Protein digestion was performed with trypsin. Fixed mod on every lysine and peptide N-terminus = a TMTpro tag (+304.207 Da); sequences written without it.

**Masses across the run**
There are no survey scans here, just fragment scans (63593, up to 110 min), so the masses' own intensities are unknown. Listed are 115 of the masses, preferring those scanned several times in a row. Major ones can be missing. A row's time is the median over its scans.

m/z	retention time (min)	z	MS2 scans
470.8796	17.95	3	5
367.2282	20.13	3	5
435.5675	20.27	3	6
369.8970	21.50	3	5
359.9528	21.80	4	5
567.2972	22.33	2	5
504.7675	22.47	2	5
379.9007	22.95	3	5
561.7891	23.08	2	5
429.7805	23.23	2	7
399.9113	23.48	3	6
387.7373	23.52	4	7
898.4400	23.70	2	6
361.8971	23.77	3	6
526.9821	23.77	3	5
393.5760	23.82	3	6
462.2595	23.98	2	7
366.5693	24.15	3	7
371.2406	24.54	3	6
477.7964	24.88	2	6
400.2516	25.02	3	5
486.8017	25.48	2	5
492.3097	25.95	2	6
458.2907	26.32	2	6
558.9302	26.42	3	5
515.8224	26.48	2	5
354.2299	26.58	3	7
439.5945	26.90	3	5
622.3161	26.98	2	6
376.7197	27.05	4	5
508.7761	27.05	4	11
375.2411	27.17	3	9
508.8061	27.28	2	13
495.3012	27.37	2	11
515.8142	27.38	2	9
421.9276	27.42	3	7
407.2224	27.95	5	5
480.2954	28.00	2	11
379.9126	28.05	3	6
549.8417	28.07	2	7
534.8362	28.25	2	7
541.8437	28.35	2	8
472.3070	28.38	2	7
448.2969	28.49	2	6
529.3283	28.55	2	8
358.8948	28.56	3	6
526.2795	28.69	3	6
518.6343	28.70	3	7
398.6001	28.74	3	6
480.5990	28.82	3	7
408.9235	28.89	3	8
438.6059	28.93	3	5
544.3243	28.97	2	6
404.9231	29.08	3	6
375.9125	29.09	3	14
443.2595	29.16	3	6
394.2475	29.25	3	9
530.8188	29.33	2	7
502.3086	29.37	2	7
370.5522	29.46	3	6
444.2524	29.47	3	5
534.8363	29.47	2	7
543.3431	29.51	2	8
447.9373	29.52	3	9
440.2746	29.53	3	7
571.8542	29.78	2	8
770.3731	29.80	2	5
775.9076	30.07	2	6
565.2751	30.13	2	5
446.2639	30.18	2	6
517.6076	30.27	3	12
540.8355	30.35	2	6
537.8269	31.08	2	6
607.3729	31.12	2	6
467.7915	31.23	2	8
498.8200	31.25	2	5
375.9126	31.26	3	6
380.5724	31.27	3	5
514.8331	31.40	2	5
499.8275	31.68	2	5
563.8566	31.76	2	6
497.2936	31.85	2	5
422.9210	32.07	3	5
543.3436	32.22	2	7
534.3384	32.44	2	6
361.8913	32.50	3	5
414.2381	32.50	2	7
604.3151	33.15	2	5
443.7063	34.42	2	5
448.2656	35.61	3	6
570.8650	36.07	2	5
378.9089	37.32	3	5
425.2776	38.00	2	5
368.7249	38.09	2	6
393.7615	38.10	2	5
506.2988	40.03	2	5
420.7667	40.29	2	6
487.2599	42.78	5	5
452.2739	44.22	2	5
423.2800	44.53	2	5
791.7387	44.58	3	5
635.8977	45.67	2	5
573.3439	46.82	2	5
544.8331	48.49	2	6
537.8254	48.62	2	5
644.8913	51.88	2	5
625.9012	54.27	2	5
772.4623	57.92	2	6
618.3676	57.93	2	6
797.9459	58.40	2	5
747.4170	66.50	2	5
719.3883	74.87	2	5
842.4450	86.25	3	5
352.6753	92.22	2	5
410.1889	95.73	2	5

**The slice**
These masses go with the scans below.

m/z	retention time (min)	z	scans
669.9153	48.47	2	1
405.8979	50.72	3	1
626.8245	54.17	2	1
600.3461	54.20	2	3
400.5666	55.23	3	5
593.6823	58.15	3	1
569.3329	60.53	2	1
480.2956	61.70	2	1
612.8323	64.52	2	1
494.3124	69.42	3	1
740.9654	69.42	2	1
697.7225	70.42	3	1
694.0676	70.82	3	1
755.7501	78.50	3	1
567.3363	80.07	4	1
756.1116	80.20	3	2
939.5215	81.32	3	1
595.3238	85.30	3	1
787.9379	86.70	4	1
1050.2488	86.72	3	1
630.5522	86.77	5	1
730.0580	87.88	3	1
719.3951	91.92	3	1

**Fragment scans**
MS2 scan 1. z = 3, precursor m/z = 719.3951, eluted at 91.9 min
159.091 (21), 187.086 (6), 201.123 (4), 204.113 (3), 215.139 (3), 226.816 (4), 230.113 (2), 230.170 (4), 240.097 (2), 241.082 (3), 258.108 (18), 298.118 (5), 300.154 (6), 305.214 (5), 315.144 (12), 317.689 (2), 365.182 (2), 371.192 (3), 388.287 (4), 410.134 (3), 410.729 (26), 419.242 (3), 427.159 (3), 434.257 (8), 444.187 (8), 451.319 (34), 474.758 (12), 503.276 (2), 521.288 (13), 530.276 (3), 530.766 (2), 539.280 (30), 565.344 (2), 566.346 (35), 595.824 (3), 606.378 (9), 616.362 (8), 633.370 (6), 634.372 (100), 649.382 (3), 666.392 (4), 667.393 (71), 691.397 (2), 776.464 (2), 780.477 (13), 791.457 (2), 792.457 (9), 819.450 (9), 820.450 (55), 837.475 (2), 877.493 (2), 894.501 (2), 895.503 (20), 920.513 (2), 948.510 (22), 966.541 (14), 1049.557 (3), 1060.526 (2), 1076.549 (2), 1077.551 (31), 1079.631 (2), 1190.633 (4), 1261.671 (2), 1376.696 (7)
Assignments: 634.372 b3 | 667.393 y3 | 820.450 b4 | 566.346 y2 | 451.319 y1 | 1077.551 b6 | 948.510 b5 | 159.091 imm(W) | 895.503 y5 | 258.108 int(QE) | 966.541 y6 | 521.288 b2 | 780.477 y4 | 315.144 int(WQ) | 792.457 a4 | 606.378 a3 | 444.187 int(WQE) | 616.362 b3-H2O | 434.257 b1 | 1376.696 b9 | 300.154 int(LAD) | 305.214 tag ion | 201.123 int(SL) | 1190.633 b7 | 215.139 int(IT) | 649.382 y3-H2O | 1049.557 a6 | 371.192 int(QEL) | 1060.526 b6-NH3 | 920.513 a5 | 230.113 int(QE-CO) | 240.097 int(QE-H2O) | 877.493 y5-H2O | 1261.671 b8 | 503.276 b2-H2O | 1079.631 y7
Peptide call: ESLWQELADITDK
Estimated confidence: 99%

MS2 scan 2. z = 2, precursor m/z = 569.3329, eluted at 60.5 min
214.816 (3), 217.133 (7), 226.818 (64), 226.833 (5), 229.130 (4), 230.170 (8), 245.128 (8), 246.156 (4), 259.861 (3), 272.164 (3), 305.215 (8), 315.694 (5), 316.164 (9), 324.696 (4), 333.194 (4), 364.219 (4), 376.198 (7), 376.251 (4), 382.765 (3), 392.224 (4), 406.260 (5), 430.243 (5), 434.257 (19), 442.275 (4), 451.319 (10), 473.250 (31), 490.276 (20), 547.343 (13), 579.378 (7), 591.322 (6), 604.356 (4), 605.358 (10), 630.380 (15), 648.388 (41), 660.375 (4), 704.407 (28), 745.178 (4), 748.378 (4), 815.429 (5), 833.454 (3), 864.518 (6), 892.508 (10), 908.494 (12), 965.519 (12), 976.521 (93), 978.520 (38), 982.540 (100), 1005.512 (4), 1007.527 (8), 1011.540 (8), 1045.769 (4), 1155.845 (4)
Assignments: 648.388 b3 | 473.250 y4-NH3 | 704.407 y6 | 490.276 y4 | 434.257 b1 | 630.380 b3-H2O | 547.343 b2 | 892.508 b5 | 316.164 int(PFA) | 305.215 tag ion | 376.198 y3-NH3 | 864.518 a5 | 591.322 y5 | 406.260 a1 | 229.130 y2-NH3 | 246.156 y2
Peptide call: ELTPFAR
Estimated confidence: 95%

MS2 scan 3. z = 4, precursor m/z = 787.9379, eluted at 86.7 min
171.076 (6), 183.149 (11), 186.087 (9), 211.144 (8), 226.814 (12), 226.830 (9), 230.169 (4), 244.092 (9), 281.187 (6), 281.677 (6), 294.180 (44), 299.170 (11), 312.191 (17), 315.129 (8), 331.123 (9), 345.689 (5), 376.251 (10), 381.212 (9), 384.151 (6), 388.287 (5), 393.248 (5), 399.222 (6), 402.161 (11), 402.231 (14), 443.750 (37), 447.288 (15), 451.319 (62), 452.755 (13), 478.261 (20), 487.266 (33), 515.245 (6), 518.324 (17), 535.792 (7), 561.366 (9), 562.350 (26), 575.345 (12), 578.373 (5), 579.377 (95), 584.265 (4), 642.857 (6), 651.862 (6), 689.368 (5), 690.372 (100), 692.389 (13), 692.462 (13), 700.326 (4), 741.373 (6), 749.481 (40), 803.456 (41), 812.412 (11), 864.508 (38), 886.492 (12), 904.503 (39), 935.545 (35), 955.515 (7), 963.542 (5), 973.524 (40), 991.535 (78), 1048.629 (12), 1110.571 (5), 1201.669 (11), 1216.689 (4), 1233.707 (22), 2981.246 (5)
Assignments: 690.372 b5 | 579.377 y2 | 991.535 b8 | 451.319 y1 | 294.180 int(PIT-H2O) | 803.456 b6 | 973.524 b8-H2O | 749.481 y4 | 904.503 b7 | 864.508 y5 | 935.545 y6 | 562.350 y2-NH3 | 1233.707 y9 | 312.191 int(PIT) | 518.324 b3 | 447.288 b2 | 692.462 y3 | 886.492 b7-H2O | 575.345 b4 | 1048.629 y7 | 183.149 int(PI-CO) | 1201.669 b10 | 299.170 int(IGQ) | 376.251 b1 | 561.366 y2-H2O | 244.092 int(AGD) | 331.123 int(SGAD) | 186.087 int(GQ) | 315.129 int(AAGD) | 211.144 int(PI) | 281.677 y2-NH3++ | 399.222 int(LTSP) | 963.542 a8 | 1216.689 y9-NH3
Peptide call: AAAGDLTSPITVSGADAIGQLADGIQK
Estimated confidence: 99%

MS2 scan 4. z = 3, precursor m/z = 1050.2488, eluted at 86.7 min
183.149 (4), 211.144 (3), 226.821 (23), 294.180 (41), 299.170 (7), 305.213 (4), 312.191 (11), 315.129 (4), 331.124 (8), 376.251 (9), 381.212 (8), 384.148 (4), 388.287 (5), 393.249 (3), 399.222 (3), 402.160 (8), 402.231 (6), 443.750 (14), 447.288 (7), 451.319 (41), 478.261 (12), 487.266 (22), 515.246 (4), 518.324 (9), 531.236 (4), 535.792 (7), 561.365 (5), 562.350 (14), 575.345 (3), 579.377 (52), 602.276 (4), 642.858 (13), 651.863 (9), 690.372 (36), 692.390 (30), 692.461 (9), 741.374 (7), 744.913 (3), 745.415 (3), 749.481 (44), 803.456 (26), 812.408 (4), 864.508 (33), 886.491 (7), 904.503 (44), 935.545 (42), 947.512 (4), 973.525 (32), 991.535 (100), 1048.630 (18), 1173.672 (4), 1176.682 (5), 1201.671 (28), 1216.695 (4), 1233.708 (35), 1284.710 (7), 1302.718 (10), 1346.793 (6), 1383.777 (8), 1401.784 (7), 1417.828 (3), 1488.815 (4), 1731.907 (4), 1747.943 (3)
Same neutral mass as scan 3, at another charge and at about the same time. The peaks in common include that scan's y1, y2, y3, y4, y5, y6, y7 and y9.
Assignments: 991.535 b8 | 579.377 y2 | 904.503 b7 | 749.481 y4 | 935.545 y6 | 294.180 int(PIT-H2O) | 451.319 y1 | 690.372 b5 | 1233.708 y9 | 864.508 y5 | 973.525 b8-H2O | 1201.671 b10 | 803.456 b6 | 1048.630 y7 | 562.350 y2-NH3 | 312.191 int(PIT) | 1302.718 b11 | 518.324 b3 | 376.251 b1 | 692.461 y3 | 1383.777 b12-H2O | 331.124 int(SGAD) | 1401.784 b12 | 886.491 b7-H2O | 447.288 b2 | 1284.710 b11-H2O | 299.170 int(IGQ) | 1346.793 y10 | 561.365 y2-H2O | 1176.682 y8 | 305.213 tag ion | 1488.815 b13 | 1731.907 b16 | 183.149 int(PI-CO) | 1173.672 a10 | 315.129 int(AAGD) | 211.144 int(PI) | 575.345 b4 | 399.222 int(LTSP) | 1747.943 y15 | 1417.828 y11
Peptide call: AAAGDLTSPITVSGADAIGQLADGIQK
Estimated confidence: 99%

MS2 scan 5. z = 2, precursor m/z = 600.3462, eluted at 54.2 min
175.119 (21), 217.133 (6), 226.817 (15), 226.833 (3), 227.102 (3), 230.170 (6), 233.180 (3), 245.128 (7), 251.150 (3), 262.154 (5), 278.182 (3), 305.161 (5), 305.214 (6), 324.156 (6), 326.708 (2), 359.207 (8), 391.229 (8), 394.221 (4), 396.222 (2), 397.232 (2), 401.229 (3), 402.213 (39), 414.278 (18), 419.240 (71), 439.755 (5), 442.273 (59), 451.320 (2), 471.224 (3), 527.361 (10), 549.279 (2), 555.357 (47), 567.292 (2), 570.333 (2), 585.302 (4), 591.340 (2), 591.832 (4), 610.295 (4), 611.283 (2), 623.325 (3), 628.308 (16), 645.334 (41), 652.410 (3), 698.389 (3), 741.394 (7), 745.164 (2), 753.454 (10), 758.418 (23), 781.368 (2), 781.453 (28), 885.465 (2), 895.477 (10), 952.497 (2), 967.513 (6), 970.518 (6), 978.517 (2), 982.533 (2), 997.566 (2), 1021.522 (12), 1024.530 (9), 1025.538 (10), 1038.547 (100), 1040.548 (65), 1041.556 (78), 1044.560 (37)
Assignments: 419.240 y3 | 442.273 b1 | 555.357 b2 | 645.334 y5 | 402.213 y3-NH3 | 781.453 b4 | 758.418 y6 | 175.119 y1 | 414.278 a1 | 628.308 y5-NH3 | 527.361 a2 | 753.454 a4 | 391.229 b4++ | 741.394 y6-NH3 | 245.128 int(PF) | 217.133 int(PF-CO) | 324.156 int(PEP) | 305.214 tag ion | 305.161 y2-NH3 | 439.755 b5++ | 591.832 precursor-NH3++ | 227.102 int(PE) | 471.224 int(PEPF) | 401.229 y3-H2O | 652.410 b3 | 591.340 precursor-H2O++
Peptide call: HLPEPFR
Estimated confidence: 98%

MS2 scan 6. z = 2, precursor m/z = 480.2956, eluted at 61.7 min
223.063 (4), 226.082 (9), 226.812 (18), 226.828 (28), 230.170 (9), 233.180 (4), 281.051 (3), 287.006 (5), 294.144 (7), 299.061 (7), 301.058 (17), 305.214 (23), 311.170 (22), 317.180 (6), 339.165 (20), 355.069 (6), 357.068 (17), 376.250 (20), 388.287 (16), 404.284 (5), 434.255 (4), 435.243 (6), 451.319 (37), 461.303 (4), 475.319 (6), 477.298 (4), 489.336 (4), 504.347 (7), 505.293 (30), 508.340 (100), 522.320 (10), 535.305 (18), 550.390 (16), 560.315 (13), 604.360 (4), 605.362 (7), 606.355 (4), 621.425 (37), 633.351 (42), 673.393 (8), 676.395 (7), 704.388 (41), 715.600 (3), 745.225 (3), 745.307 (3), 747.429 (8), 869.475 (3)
Assignments: -
Peptide call: unassigned

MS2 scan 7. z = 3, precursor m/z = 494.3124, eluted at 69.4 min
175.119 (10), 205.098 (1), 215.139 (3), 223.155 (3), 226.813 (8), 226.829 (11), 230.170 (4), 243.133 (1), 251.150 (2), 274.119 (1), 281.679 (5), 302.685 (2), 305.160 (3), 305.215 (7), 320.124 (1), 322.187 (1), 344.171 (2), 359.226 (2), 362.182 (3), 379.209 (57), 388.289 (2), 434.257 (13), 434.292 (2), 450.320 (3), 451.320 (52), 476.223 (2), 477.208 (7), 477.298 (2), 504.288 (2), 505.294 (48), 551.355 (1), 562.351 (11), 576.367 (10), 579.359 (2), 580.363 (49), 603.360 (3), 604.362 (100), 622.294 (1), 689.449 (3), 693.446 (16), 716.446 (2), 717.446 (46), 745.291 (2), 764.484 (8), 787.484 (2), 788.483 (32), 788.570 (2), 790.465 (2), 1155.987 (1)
Assignments: 604.362 b3 | 451.320 y1 | 580.363 y2 | 505.294 b2 | 717.446 b4 | 788.483 b5 | 693.446 y3 | 434.257 b1 | 562.351 y2-H2O | 576.367 a3 | 764.484 y4 | 305.215 tag ion | 281.679 y2-H2O++ | 215.139 int(LE-CO) | 689.449 a4 | 477.298 a2 | 434.292 y1-NH3 | 243.133 int(LE)
Peptide call: EAVLALEK
Estimated confidence: 99%

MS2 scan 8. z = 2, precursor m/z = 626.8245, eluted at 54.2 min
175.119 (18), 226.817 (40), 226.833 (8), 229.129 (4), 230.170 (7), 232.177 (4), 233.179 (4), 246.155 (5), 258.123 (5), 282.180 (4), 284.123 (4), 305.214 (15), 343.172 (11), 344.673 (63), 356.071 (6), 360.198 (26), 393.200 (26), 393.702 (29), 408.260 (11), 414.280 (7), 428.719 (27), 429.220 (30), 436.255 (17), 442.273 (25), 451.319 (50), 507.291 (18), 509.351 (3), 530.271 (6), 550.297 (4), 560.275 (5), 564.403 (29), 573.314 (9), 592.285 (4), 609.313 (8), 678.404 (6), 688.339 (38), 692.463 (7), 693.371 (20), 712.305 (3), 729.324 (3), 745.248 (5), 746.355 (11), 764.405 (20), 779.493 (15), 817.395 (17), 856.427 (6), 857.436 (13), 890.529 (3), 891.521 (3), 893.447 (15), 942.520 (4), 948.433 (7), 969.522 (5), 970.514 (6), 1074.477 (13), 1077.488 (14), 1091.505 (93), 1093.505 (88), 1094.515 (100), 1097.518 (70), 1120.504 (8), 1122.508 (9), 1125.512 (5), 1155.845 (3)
Assignments: 360.198 y3 | 693.371 b3 | 764.405 b4 | 175.119 y1 | 507.291 b2 | 436.255 b1 | 817.395 y7 | 305.214 tag ion | 893.447 b5 | 746.355 y6 | 343.172 y3-NH3 | 408.260 a1 | 560.275 y5 | 246.155 y2 | 229.129 y2-NH3 | 729.324 y6-NH3
Peptide call: MAWAENAR
Estimated confidence: 99%
Probably mixed in: HMDPALQSQLK, 3+, precursor 626.02. Ions: 451.319 y1 | 564.403 y2 | 573.314 b2 | 688.339 b3 | 692.463 y3 | 779.493 y4 | 856.427 b5

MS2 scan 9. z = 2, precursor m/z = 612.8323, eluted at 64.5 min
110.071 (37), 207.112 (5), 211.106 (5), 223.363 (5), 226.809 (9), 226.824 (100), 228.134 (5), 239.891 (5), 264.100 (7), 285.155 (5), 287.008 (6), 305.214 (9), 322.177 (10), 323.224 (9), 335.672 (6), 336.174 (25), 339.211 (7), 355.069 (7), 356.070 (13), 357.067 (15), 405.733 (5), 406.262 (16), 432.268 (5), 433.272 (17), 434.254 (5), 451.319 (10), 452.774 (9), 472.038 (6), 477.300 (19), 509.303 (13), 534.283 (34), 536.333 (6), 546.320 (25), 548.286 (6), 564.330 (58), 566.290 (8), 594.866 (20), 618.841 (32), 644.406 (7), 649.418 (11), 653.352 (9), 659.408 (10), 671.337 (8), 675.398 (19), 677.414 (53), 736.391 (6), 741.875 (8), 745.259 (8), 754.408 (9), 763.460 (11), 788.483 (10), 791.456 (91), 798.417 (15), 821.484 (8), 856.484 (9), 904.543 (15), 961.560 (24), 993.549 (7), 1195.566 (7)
Assignments: 791.456 b5 | 564.330 b3 | 677.414 b4 | 546.320 b3-H2O | 961.560 b7 | 477.300 b2 | 406.262 b1 | 904.543 b6 | 649.418 a4 | 763.460 a5 | 659.408 b4-H2O | 305.214 tag ion | 264.100 y2 | 536.333 a3 | 285.155 int(NLG)
Peptide call: TASINLGMN
Estimated confidence: 99%

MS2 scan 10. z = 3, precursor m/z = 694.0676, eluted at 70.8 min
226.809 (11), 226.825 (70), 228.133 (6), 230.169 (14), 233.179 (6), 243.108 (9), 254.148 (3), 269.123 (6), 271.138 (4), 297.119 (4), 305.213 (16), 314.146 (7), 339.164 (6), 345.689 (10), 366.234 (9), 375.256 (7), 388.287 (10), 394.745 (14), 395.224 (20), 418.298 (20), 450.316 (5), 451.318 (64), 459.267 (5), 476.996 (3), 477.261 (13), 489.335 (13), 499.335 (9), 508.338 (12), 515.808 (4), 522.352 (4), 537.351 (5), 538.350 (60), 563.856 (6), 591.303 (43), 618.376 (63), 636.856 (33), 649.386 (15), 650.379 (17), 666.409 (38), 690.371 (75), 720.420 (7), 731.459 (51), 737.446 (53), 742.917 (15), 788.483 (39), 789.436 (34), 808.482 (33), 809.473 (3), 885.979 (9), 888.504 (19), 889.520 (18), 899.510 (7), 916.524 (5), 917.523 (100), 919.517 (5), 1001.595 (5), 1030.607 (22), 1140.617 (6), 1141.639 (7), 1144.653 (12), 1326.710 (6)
Assignments: 917.523 b6 | 451.318 y1 | 618.376 b3 | 538.350 y2 | 737.446 y4 | 731.459 b4 | 788.483 b5 | 666.409 y3 | 808.482 y5 | 1030.607 b7 | 418.298 b1 | 305.213 tag ion | 649.386 y3-NH3 | 489.335 b2 | 1144.653 b8 | 243.108 int(NQ) | 720.420 y4-NH3 | 899.510 b6-H2O | 314.146 int(NQA) | 228.133 int(LN) | 1326.710 b10-NH3 | 919.517 y6-NH3 | 271.138 int(QAA)
Peptide call: IAEIGELNQAAQSK
Estimated confidence: 99%

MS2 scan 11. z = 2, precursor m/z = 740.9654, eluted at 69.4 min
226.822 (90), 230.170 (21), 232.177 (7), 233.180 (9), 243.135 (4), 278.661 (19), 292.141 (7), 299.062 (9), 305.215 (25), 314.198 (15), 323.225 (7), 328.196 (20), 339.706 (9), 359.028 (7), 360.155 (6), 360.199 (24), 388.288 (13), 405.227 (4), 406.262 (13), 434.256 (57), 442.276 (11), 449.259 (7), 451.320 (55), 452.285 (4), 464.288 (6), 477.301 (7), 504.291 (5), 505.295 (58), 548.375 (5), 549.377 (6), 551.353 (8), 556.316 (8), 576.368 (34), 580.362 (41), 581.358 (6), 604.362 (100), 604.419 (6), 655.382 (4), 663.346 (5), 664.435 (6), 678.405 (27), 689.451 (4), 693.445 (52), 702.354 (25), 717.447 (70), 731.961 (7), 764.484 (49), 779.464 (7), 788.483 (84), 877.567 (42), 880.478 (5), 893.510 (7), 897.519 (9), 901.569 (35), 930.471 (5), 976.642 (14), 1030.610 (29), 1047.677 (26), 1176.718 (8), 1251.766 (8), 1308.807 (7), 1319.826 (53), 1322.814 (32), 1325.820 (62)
Same neutral mass as scan 7, at another charge and at about the same time. Recurring here: scan 7's b2, b3, b4, b5, y1, y2, y3 and y4.
Assignments: 604.362 b3 | 788.483 b5 | 717.447 b4 | 505.295 b2 | 434.256 b1 | 451.320 y1 | 693.445 y3 | 764.484 y4 | 877.567 y5 | 580.362 y2 | 901.569 b6 | 576.368 a3 | 1030.610 b7 | 1047.677 y7 | 305.215 tag ion | 976.642 y6 | 406.262 a1 | 477.301 a2 | 731.961 precursor-H2O++ | 243.135 int(LE) | 689.451 a4
Peptide call: EAVLALEK
Estimated confidence: 99%
Probably mixed in: FVIDNIDNAR, 2+, precursor 740.91. Ions: 360.199 y3 | 551.353 b2 | 664.435 b3 | 702.354 y6 | 779.464 b4 | 893.510 b5

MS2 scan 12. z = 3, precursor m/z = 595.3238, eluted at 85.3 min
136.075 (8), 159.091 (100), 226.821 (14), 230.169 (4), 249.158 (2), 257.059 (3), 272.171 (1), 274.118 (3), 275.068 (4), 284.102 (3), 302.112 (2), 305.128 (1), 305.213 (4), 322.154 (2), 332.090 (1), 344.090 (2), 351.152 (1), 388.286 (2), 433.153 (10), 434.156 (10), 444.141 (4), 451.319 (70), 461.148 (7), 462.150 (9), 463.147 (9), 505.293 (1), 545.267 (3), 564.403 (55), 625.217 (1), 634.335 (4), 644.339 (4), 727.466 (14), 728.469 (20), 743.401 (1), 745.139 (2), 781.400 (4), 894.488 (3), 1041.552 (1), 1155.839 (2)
Assignments: 305.213 tag ion | 781.400 b4 | 644.339 y6 | 634.335 b3 | 545.267 y5 | 894.488 b5 | 272.171 y2 | 1041.552 b6 | 743.401 y7 | 505.293 b2
Peptide call: AEEFLFVVGSEPR
Estimated confidence: 90%

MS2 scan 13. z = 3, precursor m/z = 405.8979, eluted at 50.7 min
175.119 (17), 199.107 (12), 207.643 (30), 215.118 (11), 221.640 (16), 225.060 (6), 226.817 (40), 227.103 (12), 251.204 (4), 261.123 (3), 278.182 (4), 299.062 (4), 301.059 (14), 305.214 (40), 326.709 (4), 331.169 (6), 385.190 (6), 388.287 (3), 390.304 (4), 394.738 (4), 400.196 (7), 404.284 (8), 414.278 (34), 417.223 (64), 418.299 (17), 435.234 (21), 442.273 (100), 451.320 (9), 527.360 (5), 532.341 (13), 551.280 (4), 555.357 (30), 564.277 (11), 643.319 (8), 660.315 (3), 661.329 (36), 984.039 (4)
Against scan 5, this peptide measures about 15.99 Da heavier. Recurring here: that scan's b1, b2 and y1. Shifted by that mass: scan 5's y3 to 435.234, y5 to 661.329.
Assignments: 442.273 b1 | 417.223 y3-H2O | 305.214 tag ion | 661.329 y5 | 414.278 a1 | 555.357 b2 | 435.234 y3 | 175.119 y1 | 221.640 b1++ | 199.107 int(PE-CO) | 227.103 int(PE) | 564.277 y4 | 643.319 y5-H2O | 331.169 y5++ | 527.360 a2 | 278.182 b2++ | 326.709 b3++ | 261.123 int(P(ox)F)
Peptide call: HLPEP(ox)FR
Estimated confidence: 75%
Other contenders: something else, 25%

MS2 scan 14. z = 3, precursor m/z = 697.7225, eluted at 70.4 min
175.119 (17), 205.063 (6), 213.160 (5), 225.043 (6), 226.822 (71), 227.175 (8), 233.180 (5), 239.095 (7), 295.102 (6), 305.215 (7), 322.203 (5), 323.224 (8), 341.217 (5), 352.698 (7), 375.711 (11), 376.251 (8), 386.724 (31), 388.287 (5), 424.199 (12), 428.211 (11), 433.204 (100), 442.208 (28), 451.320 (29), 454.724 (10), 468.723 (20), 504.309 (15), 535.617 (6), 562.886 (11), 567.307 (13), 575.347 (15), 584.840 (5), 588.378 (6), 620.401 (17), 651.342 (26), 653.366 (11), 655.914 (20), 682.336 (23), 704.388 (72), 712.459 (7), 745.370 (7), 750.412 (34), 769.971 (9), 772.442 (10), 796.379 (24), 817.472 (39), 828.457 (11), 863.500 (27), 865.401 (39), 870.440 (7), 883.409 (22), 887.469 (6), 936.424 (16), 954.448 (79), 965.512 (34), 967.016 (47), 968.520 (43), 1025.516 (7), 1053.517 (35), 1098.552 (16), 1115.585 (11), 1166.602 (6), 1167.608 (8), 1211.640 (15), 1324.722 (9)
Assignments: 750.412 b4 | 386.724 y6++ | 863.500 b5 | 651.342 b3 | 175.119 y1 | 1098.552 y9-NH3 | 1211.640 y10-NH3 | 1115.585 y9 | 828.457 y14++ | 772.442 y6 | 1324.722 y11-NH3 | 870.440 y7-NH3 | 305.215 tag ion | 887.469 y7 | 322.203 y5++
Peptide call: MTNVLIVEDEQAIRR
Estimated confidence: 99%
Probably mixed in: AAGAELVGM(ox)EDLADQIKK, 4+, precursor 697.65. Ions: 451.320 y1 | 504.309 b3 | 575.347 b4 | 704.388 b5 | 817.472 b6

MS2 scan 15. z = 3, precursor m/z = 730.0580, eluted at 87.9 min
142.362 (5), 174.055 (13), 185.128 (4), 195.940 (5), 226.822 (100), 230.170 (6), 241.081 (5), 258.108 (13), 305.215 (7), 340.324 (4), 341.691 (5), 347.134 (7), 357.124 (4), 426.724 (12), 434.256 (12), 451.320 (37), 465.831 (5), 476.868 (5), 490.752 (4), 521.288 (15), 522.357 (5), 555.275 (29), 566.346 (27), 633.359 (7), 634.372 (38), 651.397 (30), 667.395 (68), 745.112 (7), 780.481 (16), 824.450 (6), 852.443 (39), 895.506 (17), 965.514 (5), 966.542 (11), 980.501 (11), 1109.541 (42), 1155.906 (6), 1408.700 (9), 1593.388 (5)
Compared with scan 1, the neutral mass is about 31.99 Da heavier. The peaks in common include scan 1's b2, b3, y1, y2, y3, y4, y5 and y6. Moved by the same mass: that scan's b4 to 852.443, b5 to 980.501, b6 to 1109.541, b9 to 1408.700.
Assignments: 667.395 y3 | 1109.541 b6 | 852.443 b4 | 634.372 b3 | 451.320 y1 | 566.346 y2 | 895.506 y5 | 780.481 y4 | 521.288 b2 | 258.108 int(QE) | 434.256 b1 | 966.542 y6 | 980.501 b5 | 1408.700 b9 | 347.134 int(W(diox)Q) | 305.215 tag ion | 824.450 a4 | 185.128 int(LA)
Peptide call: ESLW(diox)QELADITDK
Estimated confidence: 90%

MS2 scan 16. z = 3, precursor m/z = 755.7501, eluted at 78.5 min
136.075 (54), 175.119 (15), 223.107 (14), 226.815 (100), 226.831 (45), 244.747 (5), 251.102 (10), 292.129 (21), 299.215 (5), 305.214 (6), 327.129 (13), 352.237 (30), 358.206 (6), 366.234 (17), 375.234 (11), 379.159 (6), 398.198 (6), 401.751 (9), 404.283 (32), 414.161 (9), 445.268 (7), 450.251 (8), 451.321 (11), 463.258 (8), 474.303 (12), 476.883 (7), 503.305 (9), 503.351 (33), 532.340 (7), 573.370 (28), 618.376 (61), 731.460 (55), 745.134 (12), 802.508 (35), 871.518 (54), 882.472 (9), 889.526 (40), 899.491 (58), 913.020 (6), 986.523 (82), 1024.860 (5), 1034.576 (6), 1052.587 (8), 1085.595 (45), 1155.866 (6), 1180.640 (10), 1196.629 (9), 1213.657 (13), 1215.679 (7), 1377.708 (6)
Assignments: 986.523 y9 | 618.376 b3 | 899.491 y8 | 731.460 b4 | 136.075 imm(Y) | 871.518 b6-H2O | 1085.595 y10 | 889.526 b6 | 503.351 b2 | 404.283 b1 | 573.370 y5 | 292.129 int(YQ) | 175.119 y1 | 223.107 int(SY-CO) | 327.129 int(PND) | 1213.657 y11 | 474.303 y4 | 375.234 y3 | 251.102 int(SY) | 1180.640 b8 | 1196.629 y11-NH3 | 414.161 int(SPND) | 882.472 y8-NH3 | 450.251 y8++ | 1052.587 b7 | 358.206 y3-NH3 | 305.214 tag ion | 1034.576 b7-H2O | 379.159 int(SYQ)
Peptide call: VVN(deam)IASYQVSPNDVVSIR
Estimated confidence: 99%

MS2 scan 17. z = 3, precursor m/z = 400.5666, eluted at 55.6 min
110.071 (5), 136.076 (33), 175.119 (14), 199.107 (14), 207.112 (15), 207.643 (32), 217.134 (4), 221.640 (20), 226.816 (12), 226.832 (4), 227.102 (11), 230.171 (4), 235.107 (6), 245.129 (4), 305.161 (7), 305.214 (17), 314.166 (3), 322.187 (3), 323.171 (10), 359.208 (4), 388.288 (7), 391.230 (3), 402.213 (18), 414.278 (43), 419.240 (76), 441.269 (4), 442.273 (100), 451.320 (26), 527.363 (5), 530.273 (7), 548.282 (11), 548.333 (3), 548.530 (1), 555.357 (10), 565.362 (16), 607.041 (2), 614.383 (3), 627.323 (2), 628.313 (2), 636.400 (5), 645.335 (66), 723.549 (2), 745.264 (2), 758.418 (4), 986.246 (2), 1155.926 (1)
Same neutral mass as scan 5, in a different charge state. The peaks in common include that scan's b1, b2, b4++, y1, y3, y5 and y6.
Assignments: 442.273 b1 | 419.240 y3 | 645.335 y5 | 414.278 a1 | 221.640 b1++ | 402.213 y3-NH3 | 305.214 tag ion | 199.107 int(PE-CO) | 175.119 y1 | 548.282 y4 | 227.102 int(PE) | 555.357 b2 | 323.171 y5++ | 305.161 y2-NH3 | 530.273 y4-H2O | 527.363 a2 | 110.071 imm(H) | 758.418 y6 | 217.134 int(PF-CO) | 245.129 int(PF) | 322.187 y2 | 391.230 b4++ | 314.166 y5-H2O++ | 628.313 y5-NH3 | 627.323 y5-H2O
Peptide call: HLPEPFR
Estimated confidence: 99%

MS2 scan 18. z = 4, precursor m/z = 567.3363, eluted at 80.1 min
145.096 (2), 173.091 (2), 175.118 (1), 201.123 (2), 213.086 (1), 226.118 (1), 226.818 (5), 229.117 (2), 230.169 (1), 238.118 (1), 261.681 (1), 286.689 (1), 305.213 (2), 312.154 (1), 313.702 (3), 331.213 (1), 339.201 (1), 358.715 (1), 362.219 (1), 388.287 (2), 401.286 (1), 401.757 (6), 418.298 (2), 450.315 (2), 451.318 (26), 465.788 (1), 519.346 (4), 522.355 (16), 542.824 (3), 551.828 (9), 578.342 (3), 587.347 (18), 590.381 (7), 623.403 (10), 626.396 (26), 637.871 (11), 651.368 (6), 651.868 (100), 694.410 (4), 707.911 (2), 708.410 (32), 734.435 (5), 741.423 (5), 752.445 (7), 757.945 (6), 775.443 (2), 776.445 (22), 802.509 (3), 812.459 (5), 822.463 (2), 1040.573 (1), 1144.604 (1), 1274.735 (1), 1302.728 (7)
Assignments: 651.868 b9++ | 708.410 b10++ | 451.318 y1 | 587.347 b8++ | 522.355 y2 | 623.403 y3 | 551.828 b7++ | 1302.728 b9 | 752.445 y4 | 401.757 b4++ | 757.945 b11++ | 734.435 y4-H2O | 542.824 b7-H2O++ | 578.342 b8-H2O++ | 802.509 b4 | 305.213 tag ion | 229.117 int(ID) | 822.463 b12++ | 145.096 int(AT-CO) | 201.123 int(ID-CO) | 173.091 int(AT) | 261.681 y2++ | 465.788 b5++ | 1274.735 a9
Peptide call: RLIDQATAEIVETAK
Estimated confidence: 99%

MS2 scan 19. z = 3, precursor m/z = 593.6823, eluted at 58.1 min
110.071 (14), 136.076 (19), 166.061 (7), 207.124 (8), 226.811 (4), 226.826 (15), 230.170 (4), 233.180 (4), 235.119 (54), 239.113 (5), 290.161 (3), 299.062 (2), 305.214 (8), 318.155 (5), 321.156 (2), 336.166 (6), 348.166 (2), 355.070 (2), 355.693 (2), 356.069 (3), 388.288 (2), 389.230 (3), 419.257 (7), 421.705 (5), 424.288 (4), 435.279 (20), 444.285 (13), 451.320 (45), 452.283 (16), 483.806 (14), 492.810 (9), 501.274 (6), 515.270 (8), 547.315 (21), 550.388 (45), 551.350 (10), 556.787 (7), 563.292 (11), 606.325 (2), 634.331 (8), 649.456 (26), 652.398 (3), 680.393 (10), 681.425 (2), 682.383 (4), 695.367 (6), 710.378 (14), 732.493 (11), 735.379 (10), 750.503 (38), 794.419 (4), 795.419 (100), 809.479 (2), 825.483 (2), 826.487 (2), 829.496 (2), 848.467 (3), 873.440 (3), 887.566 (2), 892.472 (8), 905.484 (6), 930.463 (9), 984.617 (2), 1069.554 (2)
Assignments: 795.419 b4 | 235.119 int(PH) | 451.320 y1 | 550.388 y2 | 750.503 y4 | 649.456 y3 | 435.279 y5-H2O++ | 452.283 b1 | 110.071 imm(H) | 483.806 y6-H2O++ | 444.285 y5++ | 732.493 y4-H2O | 551.350 b2 | 680.393 b3 | 492.810 y6++ | 305.214 tag ion | 515.270 b6++ | 892.472 b5 | 207.124 int(PH-CO) | 556.787 b7-H2O++ | 336.166 int(PHT) | 318.155 int(PHT-H2O) | 239.113 int(HT) | 424.288 a1 | 652.398 a3 | 984.617 y6 | 887.566 y5 | 606.325 b8-H2O++
Peptide call: FVEDPHTVVK
Estimated confidence: 99%
Probably mixed in: NQYYGITAGPAYR, 3+, precursor 593.31. Ions: 547.315 b2 | 563.292 y5 | 634.331 y6 | 710.378 b3 | 735.379 y7 | 848.467 y8 | 873.440 b4 | 905.484 y9 | 930.463 b5

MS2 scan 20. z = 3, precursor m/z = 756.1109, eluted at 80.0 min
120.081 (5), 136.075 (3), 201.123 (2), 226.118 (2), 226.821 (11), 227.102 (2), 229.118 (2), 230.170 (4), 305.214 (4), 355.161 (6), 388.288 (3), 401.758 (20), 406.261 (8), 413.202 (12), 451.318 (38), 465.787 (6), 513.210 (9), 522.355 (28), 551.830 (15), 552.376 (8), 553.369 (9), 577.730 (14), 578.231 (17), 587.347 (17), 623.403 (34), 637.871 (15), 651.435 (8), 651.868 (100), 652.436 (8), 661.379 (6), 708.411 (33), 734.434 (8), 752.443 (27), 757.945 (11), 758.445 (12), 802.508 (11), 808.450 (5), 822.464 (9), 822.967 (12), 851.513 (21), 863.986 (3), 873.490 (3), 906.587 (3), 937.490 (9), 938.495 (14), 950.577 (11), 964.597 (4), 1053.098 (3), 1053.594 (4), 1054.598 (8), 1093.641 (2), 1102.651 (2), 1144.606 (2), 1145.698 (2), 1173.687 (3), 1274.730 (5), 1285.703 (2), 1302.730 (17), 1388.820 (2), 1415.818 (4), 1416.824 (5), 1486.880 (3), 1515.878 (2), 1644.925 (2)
The same neutral mass as scan 18, at another charge and at about the same time. The peaks in common include scan 18's b9++, b10++, b11++, b12++, y1, y2, y3 and y4.
Assignments: 651.868 b9++ | 451.318 y1 | 623.403 y3 | 708.411 b10++ | 522.355 y2 | 752.443 y4 | 851.513 y5 | 401.758 b4++ | 587.347 b8++ | 1302.730 b9 | 551.830 b7++ | 758.445 b11++ 13C | 822.967 b12++ 13C | 802.508 b4 | 757.945 b11++ | 822.464 b12++ | 734.434 y4-H2O | 465.787 b5++ | 1416.824 b10 13C | 1274.730 a9 | 964.597 y6 | 1415.818 b10 | 305.214 tag ion | 1173.687 b8 | 863.986 b13-H2O++ | 229.118 int(ID) | 1093.641 y7 | 1145.698 a8 | 201.123 int(ID-CO) | 1285.703 b9-NH3 | 1102.651 b7
Peptide call: RLIDQATAEIVETAK
Estimated confidence: 99%

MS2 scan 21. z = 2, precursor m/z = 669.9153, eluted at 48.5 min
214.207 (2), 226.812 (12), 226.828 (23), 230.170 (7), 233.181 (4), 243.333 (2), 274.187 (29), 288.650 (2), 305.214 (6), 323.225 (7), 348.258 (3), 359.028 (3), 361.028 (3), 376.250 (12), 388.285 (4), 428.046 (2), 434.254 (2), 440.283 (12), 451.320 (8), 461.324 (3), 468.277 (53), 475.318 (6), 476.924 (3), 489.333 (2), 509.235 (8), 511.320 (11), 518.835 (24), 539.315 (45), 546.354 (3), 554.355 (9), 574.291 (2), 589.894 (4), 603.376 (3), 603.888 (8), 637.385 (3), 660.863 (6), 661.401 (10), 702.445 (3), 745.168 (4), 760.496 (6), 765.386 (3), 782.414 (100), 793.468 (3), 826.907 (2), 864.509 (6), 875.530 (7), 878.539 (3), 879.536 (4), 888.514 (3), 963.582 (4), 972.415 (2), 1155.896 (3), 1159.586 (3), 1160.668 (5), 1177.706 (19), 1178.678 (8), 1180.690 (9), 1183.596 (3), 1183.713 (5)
Assignments: 376.250 b1 | 661.401 precursor-NH3++ | 451.320 y1 | 864.509 y6 | 305.214 tag ion | 475.318 b2 | 963.582 y7 | 888.514 b7 | 793.468 y5 | 637.385 y3 | 702.445 b5 | 546.354 b3 | 348.258 a1 | 603.376 b4
Peptide call: AVAGVAN(deam)K
Estimated confidence: 70%
Other contenders: something else, 30%

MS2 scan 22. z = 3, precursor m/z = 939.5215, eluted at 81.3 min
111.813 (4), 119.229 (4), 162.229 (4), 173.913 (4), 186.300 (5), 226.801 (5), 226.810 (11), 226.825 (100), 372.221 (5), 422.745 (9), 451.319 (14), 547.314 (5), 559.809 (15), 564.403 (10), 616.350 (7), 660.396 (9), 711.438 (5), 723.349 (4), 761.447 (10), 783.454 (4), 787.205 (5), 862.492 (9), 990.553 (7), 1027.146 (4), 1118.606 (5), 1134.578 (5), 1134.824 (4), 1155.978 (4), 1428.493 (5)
Assignments: 451.319 y1 | 564.403 y2 | 761.447 b4 | 660.396 b3 | 862.492 b5 | 990.553 b6 | 711.438 y3 | 1118.606 b7 | 547.314 b2
Peptide call: NQLTTQQLINGVAGTDFM(ox)LK
Estimated confidence: 90%

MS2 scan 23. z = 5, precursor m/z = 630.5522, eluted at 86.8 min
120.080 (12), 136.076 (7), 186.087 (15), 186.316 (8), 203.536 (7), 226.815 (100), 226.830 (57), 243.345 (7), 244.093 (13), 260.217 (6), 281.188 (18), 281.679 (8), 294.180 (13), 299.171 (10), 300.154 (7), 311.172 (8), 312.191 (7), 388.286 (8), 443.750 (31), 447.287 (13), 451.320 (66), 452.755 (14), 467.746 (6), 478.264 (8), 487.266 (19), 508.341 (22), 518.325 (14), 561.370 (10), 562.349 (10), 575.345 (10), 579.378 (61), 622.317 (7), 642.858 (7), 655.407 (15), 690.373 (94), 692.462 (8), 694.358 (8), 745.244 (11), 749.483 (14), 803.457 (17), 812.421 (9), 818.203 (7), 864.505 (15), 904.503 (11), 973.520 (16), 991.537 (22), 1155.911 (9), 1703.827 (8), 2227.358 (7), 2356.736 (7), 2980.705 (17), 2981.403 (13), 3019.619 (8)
The same neutral mass as scan 4, in a different charge state and at about the same time. Recurring here: that scan's b6, b7, b8, y1, y2, y3, y4 and y5.
Assignments: 690.373 b5 | 451.320 y1 | 579.378 y2 | 991.537 b8 | 803.457 b6 | 973.520 b8-H2O | 864.505 y5 | 186.087 int(GQ) | 518.325 b3 | 749.483 y4 | 447.287 b2 | 294.180 int(PIT-H2O) | 244.093 int(AGD) | 904.503 b7 | 575.345 b4 | 562.349 y2-NH3 | 299.171 int(IGQ) | 561.370 y2-H2O | 281.679 y2-NH3++ | 692.462 y3 | 312.191 int(PIT) | 300.154 int(DAI)
Peptide call: AAAGDLTSPITVSGADAIGQLADGIQK
Estimated confidence: 90%

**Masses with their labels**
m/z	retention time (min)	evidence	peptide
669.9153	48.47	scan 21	AVAGVAN(deam)K (uncertain)
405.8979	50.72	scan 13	HLPEP(ox)FR (uncertain)
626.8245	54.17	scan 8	MAWAENAR
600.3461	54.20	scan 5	HLPEPFR
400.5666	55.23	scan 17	HLPEPFR
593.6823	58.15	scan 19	FVEDPHTVVK
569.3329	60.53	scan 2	ELTPFAR
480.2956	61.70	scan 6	unassigned
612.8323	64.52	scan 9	TASINLGMN
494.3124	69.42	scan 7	EAVLALEK
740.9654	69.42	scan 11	EAVLALEK
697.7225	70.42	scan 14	MTNVLIVEDEQAIRR
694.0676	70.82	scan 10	IAEIGELNQAAQSK
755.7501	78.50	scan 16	VVN(deam)IASYQVSPNDVVSIR
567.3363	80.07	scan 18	RLIDQATAEIVETAK
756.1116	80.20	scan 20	RLIDQATAEIVETAK
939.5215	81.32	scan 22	NQLTTQQLINGVAGTDFM(ox)LK
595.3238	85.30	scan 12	AEEFLFVVGSEPR
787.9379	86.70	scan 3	AAAGDLTSPITVSGADAIGQLADGIQK
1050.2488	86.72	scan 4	AAAGDLTSPITVSGADAIGQLADGIQK
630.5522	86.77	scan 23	AAAGDLTSPITVSGADAIGQLADGIQK
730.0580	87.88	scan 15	ESLW(diox)QELADITDK
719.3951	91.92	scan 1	ESLWQELADITDK